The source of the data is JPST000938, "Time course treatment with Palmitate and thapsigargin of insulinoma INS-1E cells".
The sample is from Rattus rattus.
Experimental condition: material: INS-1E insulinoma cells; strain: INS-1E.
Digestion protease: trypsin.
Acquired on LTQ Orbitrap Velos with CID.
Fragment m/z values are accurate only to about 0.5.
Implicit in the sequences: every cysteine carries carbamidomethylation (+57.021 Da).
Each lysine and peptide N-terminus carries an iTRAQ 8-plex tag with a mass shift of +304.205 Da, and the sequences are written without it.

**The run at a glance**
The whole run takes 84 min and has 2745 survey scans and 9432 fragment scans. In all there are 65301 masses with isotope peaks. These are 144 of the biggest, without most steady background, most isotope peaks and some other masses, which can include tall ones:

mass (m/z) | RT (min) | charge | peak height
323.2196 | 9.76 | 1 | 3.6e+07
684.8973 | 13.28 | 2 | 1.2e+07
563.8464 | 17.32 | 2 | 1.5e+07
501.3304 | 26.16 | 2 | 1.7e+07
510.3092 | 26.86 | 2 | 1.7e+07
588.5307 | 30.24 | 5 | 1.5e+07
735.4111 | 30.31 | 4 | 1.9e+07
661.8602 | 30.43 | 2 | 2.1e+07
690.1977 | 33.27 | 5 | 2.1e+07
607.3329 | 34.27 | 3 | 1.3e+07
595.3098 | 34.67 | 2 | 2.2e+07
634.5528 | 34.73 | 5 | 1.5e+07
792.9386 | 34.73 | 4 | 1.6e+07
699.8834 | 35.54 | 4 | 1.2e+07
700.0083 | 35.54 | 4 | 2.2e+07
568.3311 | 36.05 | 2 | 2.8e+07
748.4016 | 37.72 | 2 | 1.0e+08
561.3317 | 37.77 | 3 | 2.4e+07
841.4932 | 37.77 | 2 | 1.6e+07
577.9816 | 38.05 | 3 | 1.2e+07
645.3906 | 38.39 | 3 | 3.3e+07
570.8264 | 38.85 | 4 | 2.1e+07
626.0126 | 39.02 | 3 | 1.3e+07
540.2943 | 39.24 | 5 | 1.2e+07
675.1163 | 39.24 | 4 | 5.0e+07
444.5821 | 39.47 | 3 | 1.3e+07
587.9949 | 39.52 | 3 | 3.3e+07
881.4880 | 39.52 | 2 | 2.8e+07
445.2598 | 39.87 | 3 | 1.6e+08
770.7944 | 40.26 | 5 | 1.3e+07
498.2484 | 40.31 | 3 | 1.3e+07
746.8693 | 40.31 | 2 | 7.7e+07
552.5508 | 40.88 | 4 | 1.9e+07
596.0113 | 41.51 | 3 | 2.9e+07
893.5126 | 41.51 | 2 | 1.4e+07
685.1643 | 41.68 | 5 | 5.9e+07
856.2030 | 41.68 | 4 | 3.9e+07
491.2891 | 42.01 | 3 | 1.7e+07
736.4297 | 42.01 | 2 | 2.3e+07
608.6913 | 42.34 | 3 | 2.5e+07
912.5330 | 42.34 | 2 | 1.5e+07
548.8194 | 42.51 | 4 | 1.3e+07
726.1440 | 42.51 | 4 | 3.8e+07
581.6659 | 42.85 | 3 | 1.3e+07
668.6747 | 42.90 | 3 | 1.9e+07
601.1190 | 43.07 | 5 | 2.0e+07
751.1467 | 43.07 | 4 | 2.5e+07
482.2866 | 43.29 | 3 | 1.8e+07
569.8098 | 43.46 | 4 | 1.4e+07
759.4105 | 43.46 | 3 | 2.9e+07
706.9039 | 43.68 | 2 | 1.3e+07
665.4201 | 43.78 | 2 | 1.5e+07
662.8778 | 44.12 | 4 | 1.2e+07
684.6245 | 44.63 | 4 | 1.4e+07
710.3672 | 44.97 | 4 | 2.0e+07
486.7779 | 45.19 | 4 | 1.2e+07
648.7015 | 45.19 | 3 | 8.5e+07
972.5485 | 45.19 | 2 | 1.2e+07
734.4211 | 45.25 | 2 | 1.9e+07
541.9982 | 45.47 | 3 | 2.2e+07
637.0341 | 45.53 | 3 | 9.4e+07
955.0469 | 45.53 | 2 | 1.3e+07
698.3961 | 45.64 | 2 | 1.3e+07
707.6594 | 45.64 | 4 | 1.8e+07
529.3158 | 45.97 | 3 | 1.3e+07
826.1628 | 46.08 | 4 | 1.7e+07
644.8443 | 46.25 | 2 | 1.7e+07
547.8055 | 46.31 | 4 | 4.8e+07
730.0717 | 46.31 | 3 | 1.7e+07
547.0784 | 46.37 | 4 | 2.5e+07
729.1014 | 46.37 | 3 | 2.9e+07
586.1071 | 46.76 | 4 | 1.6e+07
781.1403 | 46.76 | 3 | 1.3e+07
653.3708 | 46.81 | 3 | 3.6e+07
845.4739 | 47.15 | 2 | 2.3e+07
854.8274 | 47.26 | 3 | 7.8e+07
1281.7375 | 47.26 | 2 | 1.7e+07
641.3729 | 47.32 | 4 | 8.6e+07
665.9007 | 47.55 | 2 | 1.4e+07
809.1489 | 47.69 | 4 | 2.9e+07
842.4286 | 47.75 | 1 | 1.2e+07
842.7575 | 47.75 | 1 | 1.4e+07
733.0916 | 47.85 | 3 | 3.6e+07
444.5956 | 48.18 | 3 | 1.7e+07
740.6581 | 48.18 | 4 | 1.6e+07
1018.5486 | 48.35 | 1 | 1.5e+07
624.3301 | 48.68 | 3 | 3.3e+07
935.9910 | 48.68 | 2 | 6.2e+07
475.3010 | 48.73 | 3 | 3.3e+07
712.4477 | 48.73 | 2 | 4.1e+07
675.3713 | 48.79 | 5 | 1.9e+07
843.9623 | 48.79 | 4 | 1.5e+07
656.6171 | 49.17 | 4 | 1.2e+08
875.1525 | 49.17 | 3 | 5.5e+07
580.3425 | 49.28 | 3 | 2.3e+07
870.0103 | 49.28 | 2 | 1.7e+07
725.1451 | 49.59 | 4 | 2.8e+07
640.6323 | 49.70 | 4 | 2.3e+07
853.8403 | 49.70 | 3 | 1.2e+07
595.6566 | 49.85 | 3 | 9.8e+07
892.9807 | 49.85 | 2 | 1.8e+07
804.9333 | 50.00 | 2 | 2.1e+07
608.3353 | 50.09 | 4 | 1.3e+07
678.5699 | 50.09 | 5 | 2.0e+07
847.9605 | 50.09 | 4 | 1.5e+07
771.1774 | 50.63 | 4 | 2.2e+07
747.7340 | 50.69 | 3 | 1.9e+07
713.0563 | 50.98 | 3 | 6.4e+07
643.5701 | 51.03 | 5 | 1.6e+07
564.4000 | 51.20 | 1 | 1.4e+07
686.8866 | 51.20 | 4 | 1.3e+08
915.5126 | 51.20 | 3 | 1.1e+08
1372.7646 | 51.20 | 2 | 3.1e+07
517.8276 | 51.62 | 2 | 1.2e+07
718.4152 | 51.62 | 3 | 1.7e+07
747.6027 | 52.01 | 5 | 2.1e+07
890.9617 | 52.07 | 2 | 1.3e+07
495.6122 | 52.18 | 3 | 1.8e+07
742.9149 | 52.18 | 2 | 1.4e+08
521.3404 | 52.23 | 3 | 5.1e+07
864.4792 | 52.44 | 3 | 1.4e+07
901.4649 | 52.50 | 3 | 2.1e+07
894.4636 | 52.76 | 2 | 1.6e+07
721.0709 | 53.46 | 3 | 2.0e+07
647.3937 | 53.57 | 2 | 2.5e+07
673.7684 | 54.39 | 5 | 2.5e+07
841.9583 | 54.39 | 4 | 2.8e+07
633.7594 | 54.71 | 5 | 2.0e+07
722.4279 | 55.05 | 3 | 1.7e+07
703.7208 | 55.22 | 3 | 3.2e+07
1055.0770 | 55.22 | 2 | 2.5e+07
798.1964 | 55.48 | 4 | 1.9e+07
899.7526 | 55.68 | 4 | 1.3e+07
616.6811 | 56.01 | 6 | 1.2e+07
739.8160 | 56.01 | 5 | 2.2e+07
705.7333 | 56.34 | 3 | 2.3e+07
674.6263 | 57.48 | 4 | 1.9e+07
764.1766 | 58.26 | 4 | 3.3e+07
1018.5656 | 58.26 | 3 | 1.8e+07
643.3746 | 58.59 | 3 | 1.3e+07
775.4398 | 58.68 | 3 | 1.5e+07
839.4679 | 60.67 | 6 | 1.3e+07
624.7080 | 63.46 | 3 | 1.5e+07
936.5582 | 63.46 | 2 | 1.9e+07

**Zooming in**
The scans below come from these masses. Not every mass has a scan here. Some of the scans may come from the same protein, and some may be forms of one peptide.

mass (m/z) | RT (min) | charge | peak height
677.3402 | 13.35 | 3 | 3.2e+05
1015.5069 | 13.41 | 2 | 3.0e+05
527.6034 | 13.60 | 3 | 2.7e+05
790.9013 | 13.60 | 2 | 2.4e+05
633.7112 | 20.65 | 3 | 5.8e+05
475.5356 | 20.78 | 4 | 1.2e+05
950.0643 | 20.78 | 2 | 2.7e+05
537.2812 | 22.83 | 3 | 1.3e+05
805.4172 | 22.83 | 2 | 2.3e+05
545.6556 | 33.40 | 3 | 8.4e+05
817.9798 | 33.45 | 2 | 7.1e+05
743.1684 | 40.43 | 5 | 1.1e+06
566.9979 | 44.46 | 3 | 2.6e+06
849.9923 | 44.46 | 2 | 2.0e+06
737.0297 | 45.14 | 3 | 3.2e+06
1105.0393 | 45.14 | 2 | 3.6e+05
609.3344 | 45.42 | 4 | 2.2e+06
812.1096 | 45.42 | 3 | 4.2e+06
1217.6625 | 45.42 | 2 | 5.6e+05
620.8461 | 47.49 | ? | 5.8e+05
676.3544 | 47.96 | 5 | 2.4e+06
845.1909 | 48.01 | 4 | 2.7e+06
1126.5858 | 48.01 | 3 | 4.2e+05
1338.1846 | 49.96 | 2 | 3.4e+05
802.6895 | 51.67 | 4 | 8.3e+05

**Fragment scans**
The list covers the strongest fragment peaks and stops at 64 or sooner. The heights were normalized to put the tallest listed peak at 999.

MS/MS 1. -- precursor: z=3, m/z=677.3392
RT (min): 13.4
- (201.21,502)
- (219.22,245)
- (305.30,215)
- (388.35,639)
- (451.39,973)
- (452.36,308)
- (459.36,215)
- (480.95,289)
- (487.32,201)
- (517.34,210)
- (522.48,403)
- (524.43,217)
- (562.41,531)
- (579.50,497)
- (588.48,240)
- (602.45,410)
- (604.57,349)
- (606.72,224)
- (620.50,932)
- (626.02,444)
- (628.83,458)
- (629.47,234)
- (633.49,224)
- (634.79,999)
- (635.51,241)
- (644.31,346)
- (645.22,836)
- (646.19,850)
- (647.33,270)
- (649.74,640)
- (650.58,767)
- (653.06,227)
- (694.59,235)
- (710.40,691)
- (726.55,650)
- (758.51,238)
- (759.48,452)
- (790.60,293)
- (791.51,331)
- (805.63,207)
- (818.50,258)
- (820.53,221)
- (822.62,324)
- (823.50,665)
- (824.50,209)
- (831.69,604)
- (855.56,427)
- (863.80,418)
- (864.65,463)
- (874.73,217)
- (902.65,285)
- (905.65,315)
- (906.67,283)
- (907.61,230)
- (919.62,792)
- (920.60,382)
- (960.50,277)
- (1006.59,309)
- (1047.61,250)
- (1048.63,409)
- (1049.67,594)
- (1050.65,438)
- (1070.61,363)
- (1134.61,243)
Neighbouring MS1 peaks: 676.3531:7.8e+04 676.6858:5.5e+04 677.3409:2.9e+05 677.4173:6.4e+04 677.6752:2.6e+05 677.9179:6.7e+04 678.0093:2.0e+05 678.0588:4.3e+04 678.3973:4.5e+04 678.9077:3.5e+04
Leading candidate: M(+15.99)EELHSQEM(+15.99)QK [0.90]
Source protein: Splicing factor proline and glutamine rich (Sfpq, A0ABZ3NND6, Rattus norvegicus)
Ions assigned: 451.39 -> y1, 579.50 -> y2, 855.56 -> y4, 1070.61 -> y6, 604.57 -> y7^2, 710.40 -> b3, 823.50 -> b4, 960.50 -> b5, 480.95 -> b5^2, 1047.61 -> b6, 524.43 -> b6^2, 588.48 -> b7^2, 653.06 -> b8^2, 790.60 -> b10^2, 726.55 -> y3 or b9^2, 824.50 -> b4 iso1

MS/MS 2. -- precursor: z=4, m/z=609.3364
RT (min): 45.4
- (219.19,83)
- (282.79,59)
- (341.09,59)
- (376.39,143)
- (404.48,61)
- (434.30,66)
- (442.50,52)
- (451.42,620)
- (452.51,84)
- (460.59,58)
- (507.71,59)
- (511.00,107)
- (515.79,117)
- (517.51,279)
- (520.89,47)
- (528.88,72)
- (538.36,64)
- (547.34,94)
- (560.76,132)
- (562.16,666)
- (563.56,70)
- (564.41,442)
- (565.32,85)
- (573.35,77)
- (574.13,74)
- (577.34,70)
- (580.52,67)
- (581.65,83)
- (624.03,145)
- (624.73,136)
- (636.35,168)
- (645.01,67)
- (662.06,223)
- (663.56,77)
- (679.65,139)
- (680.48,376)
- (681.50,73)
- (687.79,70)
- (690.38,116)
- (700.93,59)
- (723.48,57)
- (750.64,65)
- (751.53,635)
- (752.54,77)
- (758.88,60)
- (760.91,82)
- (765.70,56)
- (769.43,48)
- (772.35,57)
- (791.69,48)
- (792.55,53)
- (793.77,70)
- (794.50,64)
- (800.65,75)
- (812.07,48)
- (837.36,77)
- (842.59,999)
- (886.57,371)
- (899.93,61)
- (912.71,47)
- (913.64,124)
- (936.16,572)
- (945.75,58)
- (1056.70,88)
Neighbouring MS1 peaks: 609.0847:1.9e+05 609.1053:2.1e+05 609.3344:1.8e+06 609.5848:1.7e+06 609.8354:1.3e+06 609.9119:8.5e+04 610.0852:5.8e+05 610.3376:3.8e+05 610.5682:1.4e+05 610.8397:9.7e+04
Leading candidate: VLYAPGEEPDHCVVIK [0.99]
Source protein: Inositol-3-phosphate synthase 1 (Isyna1, Q6AYK3, Rattus norvegicus)
Ions assigned: 451.42 -> y1, 564.41 -> y2, 282.79 -> y2^2, 663.56 -> y3, 636.35 -> y8^2, 700.93 -> y9^2, 765.70 -> y10^2, 511.00 -> y10^3, 842.59 -> y12^2, 562.16 -> y12^3, 404.48 -> b1, 517.51 -> b2, 680.48 -> b3, 751.53 -> b4, 886.57 -> b13^2, 936.16 -> b14^2, 434.30 -> y1-NH3, 547.34 -> y2-NH3, 573.35 -> b8-H2O^2, 679.65 -> b10-H2O^2, 376.39 -> a1, 723.48 -> a4, 452.51 -> y1 iso1, 565.32 -> y2 iso1, 681.50 -> b3 iso1, 752.54 -> b4 iso1

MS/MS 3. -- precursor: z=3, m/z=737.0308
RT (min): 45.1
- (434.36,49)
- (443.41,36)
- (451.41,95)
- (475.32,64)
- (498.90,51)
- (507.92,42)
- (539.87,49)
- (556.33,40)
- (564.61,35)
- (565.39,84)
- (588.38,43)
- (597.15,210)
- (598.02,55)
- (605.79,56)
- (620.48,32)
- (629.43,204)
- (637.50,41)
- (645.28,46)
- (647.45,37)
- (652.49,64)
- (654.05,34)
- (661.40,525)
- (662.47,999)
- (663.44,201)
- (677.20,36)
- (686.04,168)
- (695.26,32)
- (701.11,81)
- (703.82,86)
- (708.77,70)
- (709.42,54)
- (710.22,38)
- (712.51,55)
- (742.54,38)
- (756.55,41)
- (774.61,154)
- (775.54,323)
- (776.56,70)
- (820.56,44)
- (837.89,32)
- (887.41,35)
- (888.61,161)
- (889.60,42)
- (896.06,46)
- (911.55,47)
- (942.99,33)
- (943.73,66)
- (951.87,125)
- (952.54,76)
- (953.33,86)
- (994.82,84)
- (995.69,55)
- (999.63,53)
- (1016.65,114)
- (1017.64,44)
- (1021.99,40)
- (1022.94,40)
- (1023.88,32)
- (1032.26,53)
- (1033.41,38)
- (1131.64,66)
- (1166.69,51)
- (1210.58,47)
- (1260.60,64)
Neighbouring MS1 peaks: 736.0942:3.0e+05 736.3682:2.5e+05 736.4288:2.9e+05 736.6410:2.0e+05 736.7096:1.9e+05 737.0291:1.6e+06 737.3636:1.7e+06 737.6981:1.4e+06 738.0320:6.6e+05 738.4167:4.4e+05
Leading candidate: SGM(+15.99)SHEEDQLIPNLYR [0.99]
Source protein: Pre-mRNA-processing-splicing factor 8 (Prpf8, G3V6H2, Rattus norvegicus)
Ions assigned: 451.41 -> y3, 565.39 -> y4, 662.47 -> y5, 775.54 -> y6, 888.61 -> y7, 1016.65 -> y8, 1131.64 -> y9, 820.56 -> b5, 475.32 -> b6^2, 597.15 -> b8^2, 661.40 -> b9^2, 774.61 -> b11^2, 434.36 -> y3-NH3, 663.44 -> y5 iso1, 776.56 -> y6 iso1, 889.60 -> y7 iso1, 1017.64 -> y8 iso1

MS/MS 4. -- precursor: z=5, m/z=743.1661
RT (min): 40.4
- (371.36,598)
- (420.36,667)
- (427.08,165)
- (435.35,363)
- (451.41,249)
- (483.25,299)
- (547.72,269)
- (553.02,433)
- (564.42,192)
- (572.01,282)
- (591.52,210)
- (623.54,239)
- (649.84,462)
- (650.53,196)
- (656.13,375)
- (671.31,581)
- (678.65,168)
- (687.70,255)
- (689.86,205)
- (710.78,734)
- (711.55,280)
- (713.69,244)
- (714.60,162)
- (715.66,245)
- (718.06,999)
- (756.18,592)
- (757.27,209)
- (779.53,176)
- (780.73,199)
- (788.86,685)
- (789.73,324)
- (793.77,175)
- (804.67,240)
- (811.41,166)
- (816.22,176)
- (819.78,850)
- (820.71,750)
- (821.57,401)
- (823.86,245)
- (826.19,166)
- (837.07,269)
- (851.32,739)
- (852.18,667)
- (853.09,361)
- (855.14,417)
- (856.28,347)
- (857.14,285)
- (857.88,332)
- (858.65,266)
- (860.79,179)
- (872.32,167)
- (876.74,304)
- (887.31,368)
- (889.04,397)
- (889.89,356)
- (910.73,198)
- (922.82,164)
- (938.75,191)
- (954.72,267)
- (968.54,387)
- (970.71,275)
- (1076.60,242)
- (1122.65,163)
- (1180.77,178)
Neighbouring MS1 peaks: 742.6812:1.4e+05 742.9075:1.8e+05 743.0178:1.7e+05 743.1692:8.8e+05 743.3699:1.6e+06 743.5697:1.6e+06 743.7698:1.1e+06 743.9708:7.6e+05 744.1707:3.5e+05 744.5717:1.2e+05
Leading candidate: DKLESEM(+15.99)EDAYHEHQANLLRQDLM(+15.99)R [0.99]
Source protein: Splicing factor proline and glutamine rich (Sfpq, A0ABZ3NND6, Rattus norvegicus)
Ions assigned: 435.35 -> y3, 623.54 -> y10^2, 687.70 -> y11^2, 756.18 -> y12^2, 889.04 -> y14^2, 970.71 -> y15^2, 671.31 -> y16^3, 420.36 -> b1, 427.08 -> b2^2, 591.52 -> b5^2, 656.13 -> b6^2, 887.31 -> b10^2, 968.54 -> b11^2, 780.73 -> b14^3, 922.82 -> b18^3, 547.72 -> y13^3 or b4^2

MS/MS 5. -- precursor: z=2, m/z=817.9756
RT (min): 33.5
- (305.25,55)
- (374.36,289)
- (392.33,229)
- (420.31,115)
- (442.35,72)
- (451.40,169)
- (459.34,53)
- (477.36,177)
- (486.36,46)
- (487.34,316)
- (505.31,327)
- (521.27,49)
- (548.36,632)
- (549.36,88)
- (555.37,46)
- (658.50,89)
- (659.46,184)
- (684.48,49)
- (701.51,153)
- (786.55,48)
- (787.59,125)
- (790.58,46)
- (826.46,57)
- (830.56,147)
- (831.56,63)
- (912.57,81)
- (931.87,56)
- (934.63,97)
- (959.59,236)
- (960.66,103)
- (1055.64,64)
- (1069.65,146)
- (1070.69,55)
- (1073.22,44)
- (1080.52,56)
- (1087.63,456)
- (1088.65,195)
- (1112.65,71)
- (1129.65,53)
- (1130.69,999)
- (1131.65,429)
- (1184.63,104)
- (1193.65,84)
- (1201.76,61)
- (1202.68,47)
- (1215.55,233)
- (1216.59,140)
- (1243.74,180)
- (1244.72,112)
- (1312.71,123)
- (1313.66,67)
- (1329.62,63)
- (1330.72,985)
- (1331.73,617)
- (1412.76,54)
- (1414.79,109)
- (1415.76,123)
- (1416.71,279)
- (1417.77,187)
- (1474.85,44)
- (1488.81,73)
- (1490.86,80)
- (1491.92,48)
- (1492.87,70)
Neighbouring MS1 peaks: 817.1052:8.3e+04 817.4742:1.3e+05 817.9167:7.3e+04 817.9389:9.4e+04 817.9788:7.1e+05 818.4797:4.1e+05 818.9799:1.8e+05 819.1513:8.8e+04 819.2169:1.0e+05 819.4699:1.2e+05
Leading candidate: SLPVEEQPK [0.99]
Source protein: Pre-mRNA-processing-splicing factor 8 (Prpf8, G3V6H2, Rattus norvegicus)
Ions assigned: 451.40 -> y1, 548.36 -> y2, 934.63 -> y5, 1130.69 -> y7, 1243.74 -> y8, 392.33 -> b1, 505.31 -> b2, 701.51 -> b4, 830.56 -> b5, 959.59 -> b6, 1087.63 -> b7, 1184.63 -> b8, 658.50 -> y3-H2O, 659.46 -> y3-NH3, 787.59 -> y4-H2O, 1112.65 -> y7-H2O, 487.34 -> b2-H2O, 684.48 -> b4-NH3, 1069.65 -> b7-H2O, 477.36 -> a2, 549.36 -> y2 iso1, 831.56 -> b5 iso1, 960.66 -> b6 iso1, 1088.65 -> b7 iso1, 1131.65 -> y7 iso1, 1244.72 -> y8 iso1

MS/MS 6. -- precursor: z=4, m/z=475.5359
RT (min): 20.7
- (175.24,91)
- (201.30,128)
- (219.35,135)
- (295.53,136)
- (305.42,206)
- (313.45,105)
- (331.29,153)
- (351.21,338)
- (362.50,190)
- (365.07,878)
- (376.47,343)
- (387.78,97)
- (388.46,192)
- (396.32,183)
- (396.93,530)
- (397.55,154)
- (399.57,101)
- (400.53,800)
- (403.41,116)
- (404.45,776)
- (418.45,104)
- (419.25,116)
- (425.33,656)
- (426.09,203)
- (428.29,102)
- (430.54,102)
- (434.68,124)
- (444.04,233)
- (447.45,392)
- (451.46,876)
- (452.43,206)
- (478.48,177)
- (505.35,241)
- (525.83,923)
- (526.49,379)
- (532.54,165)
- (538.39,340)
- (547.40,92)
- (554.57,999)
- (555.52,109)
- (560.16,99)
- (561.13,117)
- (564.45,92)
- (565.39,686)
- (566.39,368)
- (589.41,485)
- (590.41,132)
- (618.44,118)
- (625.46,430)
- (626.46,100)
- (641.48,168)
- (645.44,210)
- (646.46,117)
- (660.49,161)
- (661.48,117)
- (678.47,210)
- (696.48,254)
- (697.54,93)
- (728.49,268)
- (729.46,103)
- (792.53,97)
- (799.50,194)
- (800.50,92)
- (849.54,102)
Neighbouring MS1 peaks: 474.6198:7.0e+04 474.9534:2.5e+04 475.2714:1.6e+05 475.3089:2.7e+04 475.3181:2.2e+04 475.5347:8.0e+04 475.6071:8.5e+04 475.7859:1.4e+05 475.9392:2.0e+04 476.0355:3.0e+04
Leading candidate: AEIKGPEDK [0.99]
Source protein: ATP synthase F(1) complex subunit gamma, mitochondrial (Atp5f1c, P35435, Rattus norvegicus)
Ions assigned: 451.46 -> y1, 792.53 -> y4, 396.93 -> y4^2, 849.54 -> y5, 425.33 -> y5^2, 641.48 -> y6^2, 376.47 -> b1, 505.35 -> b2, 618.44 -> b3, 525.83 -> b4^2, 554.57 -> b5^2, 678.47 -> y3-NH3, 452.43 -> y1 iso1

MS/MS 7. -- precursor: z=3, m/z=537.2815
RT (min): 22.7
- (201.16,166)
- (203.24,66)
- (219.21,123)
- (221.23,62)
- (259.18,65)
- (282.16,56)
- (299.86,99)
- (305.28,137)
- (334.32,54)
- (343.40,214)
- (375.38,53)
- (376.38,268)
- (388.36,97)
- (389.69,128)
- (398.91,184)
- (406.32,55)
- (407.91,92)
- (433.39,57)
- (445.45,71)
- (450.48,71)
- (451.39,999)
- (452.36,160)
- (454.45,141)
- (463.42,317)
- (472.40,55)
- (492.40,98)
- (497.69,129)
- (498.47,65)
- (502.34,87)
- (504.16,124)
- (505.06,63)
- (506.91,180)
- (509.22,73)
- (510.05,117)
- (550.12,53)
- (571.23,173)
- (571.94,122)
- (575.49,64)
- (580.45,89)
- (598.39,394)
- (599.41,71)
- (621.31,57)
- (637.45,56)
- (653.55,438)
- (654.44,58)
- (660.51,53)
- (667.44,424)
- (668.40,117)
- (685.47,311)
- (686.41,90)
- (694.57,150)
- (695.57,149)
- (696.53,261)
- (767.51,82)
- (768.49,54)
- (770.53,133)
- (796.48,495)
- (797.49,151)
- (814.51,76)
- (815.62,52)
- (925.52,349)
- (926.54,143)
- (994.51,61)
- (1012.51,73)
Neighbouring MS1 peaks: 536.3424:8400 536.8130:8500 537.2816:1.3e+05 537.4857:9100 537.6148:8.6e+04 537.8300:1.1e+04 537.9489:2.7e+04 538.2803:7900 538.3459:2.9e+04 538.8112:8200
Leading candidate: ASGFEESM(+15.99)K [0.99]
Source protein: Pre-mRNA-processing-splicing factor 8 (Prpf8, G3V6H2, Rattus norvegicus)
Ions assigned: 451.39 -> y1, 598.39 -> y2, 299.86 -> y2^2, 685.47 -> y3, 343.40 -> y3^2, 814.51 -> y4, 407.91 -> y4^2, 472.40 -> y5^2, 376.38 -> b1, 667.44 -> b4, 796.48 -> b5, 925.52 -> b6, 1012.51 -> b7, 506.91 -> b7^2, 433.39 -> y1-H2O, 502.34 -> b3-H2O, 454.45 -> b6-H2O^2, 994.51 -> b7-H2O, 492.40 -> a3, 398.91 -> b5^2 or y4-H2O^2, 463.42 -> b6^2 or b2, 580.45 -> b8^2 or y2-H2O, 452.36 -> y1 iso1, 599.41 -> y2 iso1, 686.41 -> y3 iso1, 797.49 -> b5 iso1, 926.54 -> b6 iso1

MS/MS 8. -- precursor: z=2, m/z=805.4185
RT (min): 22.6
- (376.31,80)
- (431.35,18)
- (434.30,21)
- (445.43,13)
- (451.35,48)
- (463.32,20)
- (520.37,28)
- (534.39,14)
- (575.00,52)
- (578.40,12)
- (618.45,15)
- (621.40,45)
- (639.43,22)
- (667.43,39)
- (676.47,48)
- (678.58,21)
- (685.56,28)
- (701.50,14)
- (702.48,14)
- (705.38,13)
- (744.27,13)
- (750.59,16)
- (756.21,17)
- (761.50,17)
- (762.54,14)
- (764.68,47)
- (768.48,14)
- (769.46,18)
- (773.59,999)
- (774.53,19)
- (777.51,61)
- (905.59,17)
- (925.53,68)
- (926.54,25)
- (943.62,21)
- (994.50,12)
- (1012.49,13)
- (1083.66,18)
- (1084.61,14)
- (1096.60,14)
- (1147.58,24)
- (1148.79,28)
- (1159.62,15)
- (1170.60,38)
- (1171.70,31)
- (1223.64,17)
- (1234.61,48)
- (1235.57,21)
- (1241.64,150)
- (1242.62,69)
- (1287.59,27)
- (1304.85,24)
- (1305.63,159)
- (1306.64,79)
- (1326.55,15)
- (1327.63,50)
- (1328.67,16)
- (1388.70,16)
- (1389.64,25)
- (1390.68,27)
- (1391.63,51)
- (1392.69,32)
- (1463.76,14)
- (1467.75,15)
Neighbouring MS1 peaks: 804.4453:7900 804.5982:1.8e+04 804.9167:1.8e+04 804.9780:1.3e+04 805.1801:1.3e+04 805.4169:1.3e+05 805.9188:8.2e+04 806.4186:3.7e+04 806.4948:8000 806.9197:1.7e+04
Same neutral mass as scan 7, at another charge and at about the same time. The peaks in common include that scan's b1, y1 and y3.
Leading candidate: ASGFEESM(+15.99)K [0.90]
Source protein: Pre-mRNA-processing-splicing factor 8 (Prpf8, G3V6H2, Rattus norvegicus)
Ions assigned: 451.35 -> y1, 685.56 -> y3, 943.62 -> y5, 1147.58 -> y7, 1234.61 -> y8, 376.31 -> b1, 520.37 -> b3, 1159.62 -> b8, 434.30 -> y1-NH3, 639.43 -> a4, 1235.57 -> y8 iso1

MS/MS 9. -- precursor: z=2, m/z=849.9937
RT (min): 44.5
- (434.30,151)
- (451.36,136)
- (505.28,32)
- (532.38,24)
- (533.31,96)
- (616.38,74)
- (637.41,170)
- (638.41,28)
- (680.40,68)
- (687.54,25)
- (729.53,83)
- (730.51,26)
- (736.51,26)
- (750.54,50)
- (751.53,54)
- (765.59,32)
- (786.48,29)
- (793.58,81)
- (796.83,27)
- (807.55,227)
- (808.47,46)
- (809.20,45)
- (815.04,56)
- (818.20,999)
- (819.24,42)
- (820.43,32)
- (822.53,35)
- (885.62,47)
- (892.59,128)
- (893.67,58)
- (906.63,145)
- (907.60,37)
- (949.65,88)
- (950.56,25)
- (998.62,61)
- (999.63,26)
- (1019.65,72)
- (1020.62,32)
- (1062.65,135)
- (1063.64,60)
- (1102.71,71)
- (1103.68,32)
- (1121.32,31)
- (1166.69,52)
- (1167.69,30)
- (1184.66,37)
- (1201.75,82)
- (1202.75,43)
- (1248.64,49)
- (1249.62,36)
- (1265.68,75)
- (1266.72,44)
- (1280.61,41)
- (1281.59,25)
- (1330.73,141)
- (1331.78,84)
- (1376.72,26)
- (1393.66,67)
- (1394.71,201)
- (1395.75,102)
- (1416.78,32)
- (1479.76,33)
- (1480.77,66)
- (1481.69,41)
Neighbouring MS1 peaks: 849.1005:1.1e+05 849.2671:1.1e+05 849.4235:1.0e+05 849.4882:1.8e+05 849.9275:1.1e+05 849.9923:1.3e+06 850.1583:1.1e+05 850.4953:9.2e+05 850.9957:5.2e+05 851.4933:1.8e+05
Leading candidate: EVM(+15.99)IVGIGEK [0.99]
Source protein: ATP synthase F(1) complex subunit gamma, mitochondrial (Atp5f1c, P35435, Rattus norvegicus)
Ions assigned: 451.36 -> y1, 637.41 -> y3, 750.54 -> y4, 807.55 -> y5, 906.63 -> y6, 1019.65 -> y7, 1166.69 -> y8, 434.30 -> b1, 533.31 -> b2, 680.40 -> b3, 793.58 -> b4, 892.59 -> b5, 949.65 -> b6, 1062.65 -> b7, 1248.64 -> b9, 505.28 -> a2, 765.59 -> a4, 638.41 -> y3 iso1, 808.47 -> y5 iso1, 893.67 -> b5 iso1, 907.60 -> y6 iso1, 950.56 -> b6 iso1, 1020.62 -> y7 iso1, 1063.64 -> b7 iso1, 1167.69 -> y8 iso1, 1249.62 -> b9 iso1

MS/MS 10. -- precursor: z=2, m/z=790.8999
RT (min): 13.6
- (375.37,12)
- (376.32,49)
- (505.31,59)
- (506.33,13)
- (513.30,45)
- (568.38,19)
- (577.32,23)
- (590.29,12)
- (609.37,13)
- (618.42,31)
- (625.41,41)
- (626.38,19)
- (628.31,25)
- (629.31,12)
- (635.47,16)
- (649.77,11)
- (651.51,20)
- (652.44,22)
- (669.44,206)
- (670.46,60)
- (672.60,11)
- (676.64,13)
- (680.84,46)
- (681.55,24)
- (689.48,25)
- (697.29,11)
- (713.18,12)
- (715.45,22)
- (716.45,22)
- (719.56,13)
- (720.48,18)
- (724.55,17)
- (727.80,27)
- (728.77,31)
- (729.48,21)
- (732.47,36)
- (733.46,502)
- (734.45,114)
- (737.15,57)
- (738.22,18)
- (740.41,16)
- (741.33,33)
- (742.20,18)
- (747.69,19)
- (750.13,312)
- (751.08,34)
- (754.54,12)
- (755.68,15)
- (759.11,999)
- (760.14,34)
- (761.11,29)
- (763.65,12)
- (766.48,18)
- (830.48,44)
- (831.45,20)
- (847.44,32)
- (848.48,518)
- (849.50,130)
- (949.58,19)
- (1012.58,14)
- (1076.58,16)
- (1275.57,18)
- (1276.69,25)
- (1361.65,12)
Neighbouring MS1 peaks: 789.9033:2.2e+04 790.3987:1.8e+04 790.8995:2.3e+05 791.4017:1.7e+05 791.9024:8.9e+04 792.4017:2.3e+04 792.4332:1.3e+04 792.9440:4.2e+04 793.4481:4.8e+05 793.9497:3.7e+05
Leading candidate: AELDDTPM(+15.99)RGR [0.99]
Source protein: Splicing factor proline and glutamine rich (Sfpq, A0ABZ3NND6, Rattus norvegicus)
Ions assigned: 848.48 -> y7, 376.32 -> b1, 505.31 -> b2, 618.42 -> b3, 949.58 -> b6, 733.46 -> y6 or b4, 506.33 -> b2 iso1, 849.50 -> y7 iso1

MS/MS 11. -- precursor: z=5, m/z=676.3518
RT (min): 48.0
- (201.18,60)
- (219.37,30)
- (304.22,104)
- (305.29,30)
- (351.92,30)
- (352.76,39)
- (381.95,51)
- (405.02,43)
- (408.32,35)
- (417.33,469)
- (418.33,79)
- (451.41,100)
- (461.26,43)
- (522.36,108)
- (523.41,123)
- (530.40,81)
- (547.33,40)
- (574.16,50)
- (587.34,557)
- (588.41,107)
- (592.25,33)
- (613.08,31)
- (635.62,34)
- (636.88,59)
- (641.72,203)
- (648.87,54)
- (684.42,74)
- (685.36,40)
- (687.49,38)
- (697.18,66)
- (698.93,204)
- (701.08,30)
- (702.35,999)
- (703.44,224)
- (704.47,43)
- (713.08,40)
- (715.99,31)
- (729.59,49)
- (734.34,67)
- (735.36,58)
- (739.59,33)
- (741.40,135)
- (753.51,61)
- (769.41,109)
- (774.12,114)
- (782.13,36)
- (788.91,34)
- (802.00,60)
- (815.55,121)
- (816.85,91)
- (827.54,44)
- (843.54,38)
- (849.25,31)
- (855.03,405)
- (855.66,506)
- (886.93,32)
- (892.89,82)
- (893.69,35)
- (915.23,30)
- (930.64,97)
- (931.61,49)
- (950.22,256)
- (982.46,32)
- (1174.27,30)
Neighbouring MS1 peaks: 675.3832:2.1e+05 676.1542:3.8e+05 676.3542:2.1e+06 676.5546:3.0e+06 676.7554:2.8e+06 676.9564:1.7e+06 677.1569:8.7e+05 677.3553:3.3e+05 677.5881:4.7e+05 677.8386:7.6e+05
Leading candidate: HGATHVFASKESEITDEDIDGILER [0.90]
Source protein: SWI/SNF related, matrix associated, actin dependent regulator of chromatin, subfamily a, member 5 (Smarca5, A0A8I5ZQQ5, Rattus norvegicus)
Ions assigned: 304.22 -> y2, 417.33 -> y3, 530.40 -> y4, 587.34 -> y5, 702.35 -> y6, 815.55 -> y7, 408.32 -> y7^2, 930.64 -> y8, 774.12 -> b16^3, 816.85 -> b17^3, 892.89 -> b19^3, 950.22 -> b21^3, 684.42 -> y6-H2O, 418.33 -> y3 iso1, 588.41 -> y5 iso1, 685.36 -> y6-H2O iso1, 703.44 -> y6 iso1, 931.61 -> y8 iso1

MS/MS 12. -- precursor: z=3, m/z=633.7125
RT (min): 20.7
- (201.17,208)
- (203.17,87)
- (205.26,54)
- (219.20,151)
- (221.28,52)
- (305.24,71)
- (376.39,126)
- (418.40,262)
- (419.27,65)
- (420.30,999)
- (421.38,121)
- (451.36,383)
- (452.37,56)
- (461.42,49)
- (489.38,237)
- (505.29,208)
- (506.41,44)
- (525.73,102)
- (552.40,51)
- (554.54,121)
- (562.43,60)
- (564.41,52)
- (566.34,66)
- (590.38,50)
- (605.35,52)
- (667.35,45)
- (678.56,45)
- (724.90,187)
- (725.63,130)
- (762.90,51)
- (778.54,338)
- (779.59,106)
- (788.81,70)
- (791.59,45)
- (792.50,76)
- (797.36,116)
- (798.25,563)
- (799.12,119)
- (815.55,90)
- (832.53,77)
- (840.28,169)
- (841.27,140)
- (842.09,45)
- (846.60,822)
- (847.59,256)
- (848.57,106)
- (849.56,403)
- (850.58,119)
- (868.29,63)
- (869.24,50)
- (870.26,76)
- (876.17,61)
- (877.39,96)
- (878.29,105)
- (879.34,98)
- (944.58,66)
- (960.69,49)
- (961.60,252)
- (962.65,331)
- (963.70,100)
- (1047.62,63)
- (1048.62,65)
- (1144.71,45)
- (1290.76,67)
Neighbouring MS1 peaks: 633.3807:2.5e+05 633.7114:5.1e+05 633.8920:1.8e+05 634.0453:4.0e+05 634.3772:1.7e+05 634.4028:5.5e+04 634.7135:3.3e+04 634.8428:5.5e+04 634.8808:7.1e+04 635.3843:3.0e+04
The same neutral mass as scan 6, in a different charge state and at about the same time. Shared peaks include that scan's b1, b2, b4^2, b5^2, y1, y4 and y5.
Leading candidate: AEIKGPEDK [0.98]
Source protein: ATP synthase F(1) complex subunit gamma, mitochondrial (Atp5f1c, P35435, Rattus norvegicus)
Ions assigned: 451.36 -> y1, 566.34 -> y2, 792.50 -> y4, 849.56 -> y5, 376.39 -> b1, 505.29 -> b2, 525.73 -> b4^2, 554.54 -> b5^2, 724.90 -> b8^2, 832.53 -> y5-NH3, 590.38 -> a3, 452.37 -> y1 iso1, 506.41 -> b2 iso1, 850.58 -> y5 iso1

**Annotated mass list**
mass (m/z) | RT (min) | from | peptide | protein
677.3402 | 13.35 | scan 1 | M(+15.99)EELHSQEM(+15.99)QK | Sfpq
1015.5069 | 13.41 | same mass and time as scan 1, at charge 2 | M(+15.99)EELHSQEM(+15.99)QK | Sfpq
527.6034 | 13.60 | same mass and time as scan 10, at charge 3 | AELDDTPM(+15.99)RGR | Sfpq
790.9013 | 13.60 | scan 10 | AELDDTPM(+15.99)RGR | Sfpq
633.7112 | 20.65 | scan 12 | AEIKGPEDK | Atp5f1c
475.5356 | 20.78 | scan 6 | AEIKGPEDK | Atp5f1c
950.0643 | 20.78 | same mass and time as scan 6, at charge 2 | AEIKGPEDK | Atp5f1c
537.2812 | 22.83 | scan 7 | ASGFEESM(+15.99)K | Prpf8
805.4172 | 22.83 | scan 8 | ASGFEESM(+15.99)K | Prpf8
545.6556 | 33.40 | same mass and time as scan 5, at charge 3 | SLPVEEQPK | Prpf8
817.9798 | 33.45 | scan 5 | SLPVEEQPK | Prpf8
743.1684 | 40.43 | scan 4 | DKLESEM(+15.99)EDAYHEHQANLLRQDLM(+15.99)R | Sfpq
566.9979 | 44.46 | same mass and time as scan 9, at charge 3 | EVM(+15.99)IVGIGEK | Atp5f1c
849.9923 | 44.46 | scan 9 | EVM(+15.99)IVGIGEK | Atp5f1c
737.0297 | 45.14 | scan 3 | SGM(+15.99)SHEEDQLIPNLYR | Prpf8
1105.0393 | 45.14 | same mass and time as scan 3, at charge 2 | SGM(+15.99)SHEEDQLIPNLYR | Prpf8
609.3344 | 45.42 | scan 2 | VLYAPGEEPDHCVVIK | Isyna1
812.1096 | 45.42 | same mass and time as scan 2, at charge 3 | VLYAPGEEPDHCVVIK | Isyna1
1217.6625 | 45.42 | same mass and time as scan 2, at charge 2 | VLYAPGEEPDHCVVIK | Isyna1
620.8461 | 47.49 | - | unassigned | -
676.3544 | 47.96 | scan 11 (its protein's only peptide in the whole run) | HGATHVFASKESEITDEDIDGILER | Smarca5 (rests on one peptide)
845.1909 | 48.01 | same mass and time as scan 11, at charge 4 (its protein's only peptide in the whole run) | HGATHVFASKESEITDEDIDGILER | Smarca5 (rests on one peptide)
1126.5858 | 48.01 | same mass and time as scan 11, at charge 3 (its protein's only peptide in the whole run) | HGATHVFASKESEITDEDIDGILER | Smarca5 (rests on one peptide)
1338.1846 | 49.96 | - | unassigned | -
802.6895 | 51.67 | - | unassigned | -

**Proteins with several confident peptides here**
- Scans 1, 4 and 10: 3 peptides of Splicing factor proline and glutamine rich (Sfpq, A0ABZ3NND6, Rattus norvegicus). These scans cover residues 363-373, 530-554 and 562-572 of its 720 residues.
- Scans 3, 5, 7 and 8: 3 peptides of Pre-mRNA-processing-splicing factor 8 (Prpf8, G3V6H2, Rattus norvegicus). These scans cover residues 1355-1370, 1506-1514 and 1851-1859 of its 2335 residues.
- Scans 6, 9 and 12: 2 peptides of ATP synthase F(1) complex subunit gamma, mitochondrial (Atp5f1c, P35435, Rattus norvegicus). These scans cover residues 55-63 and 102-111 of its 273 residues.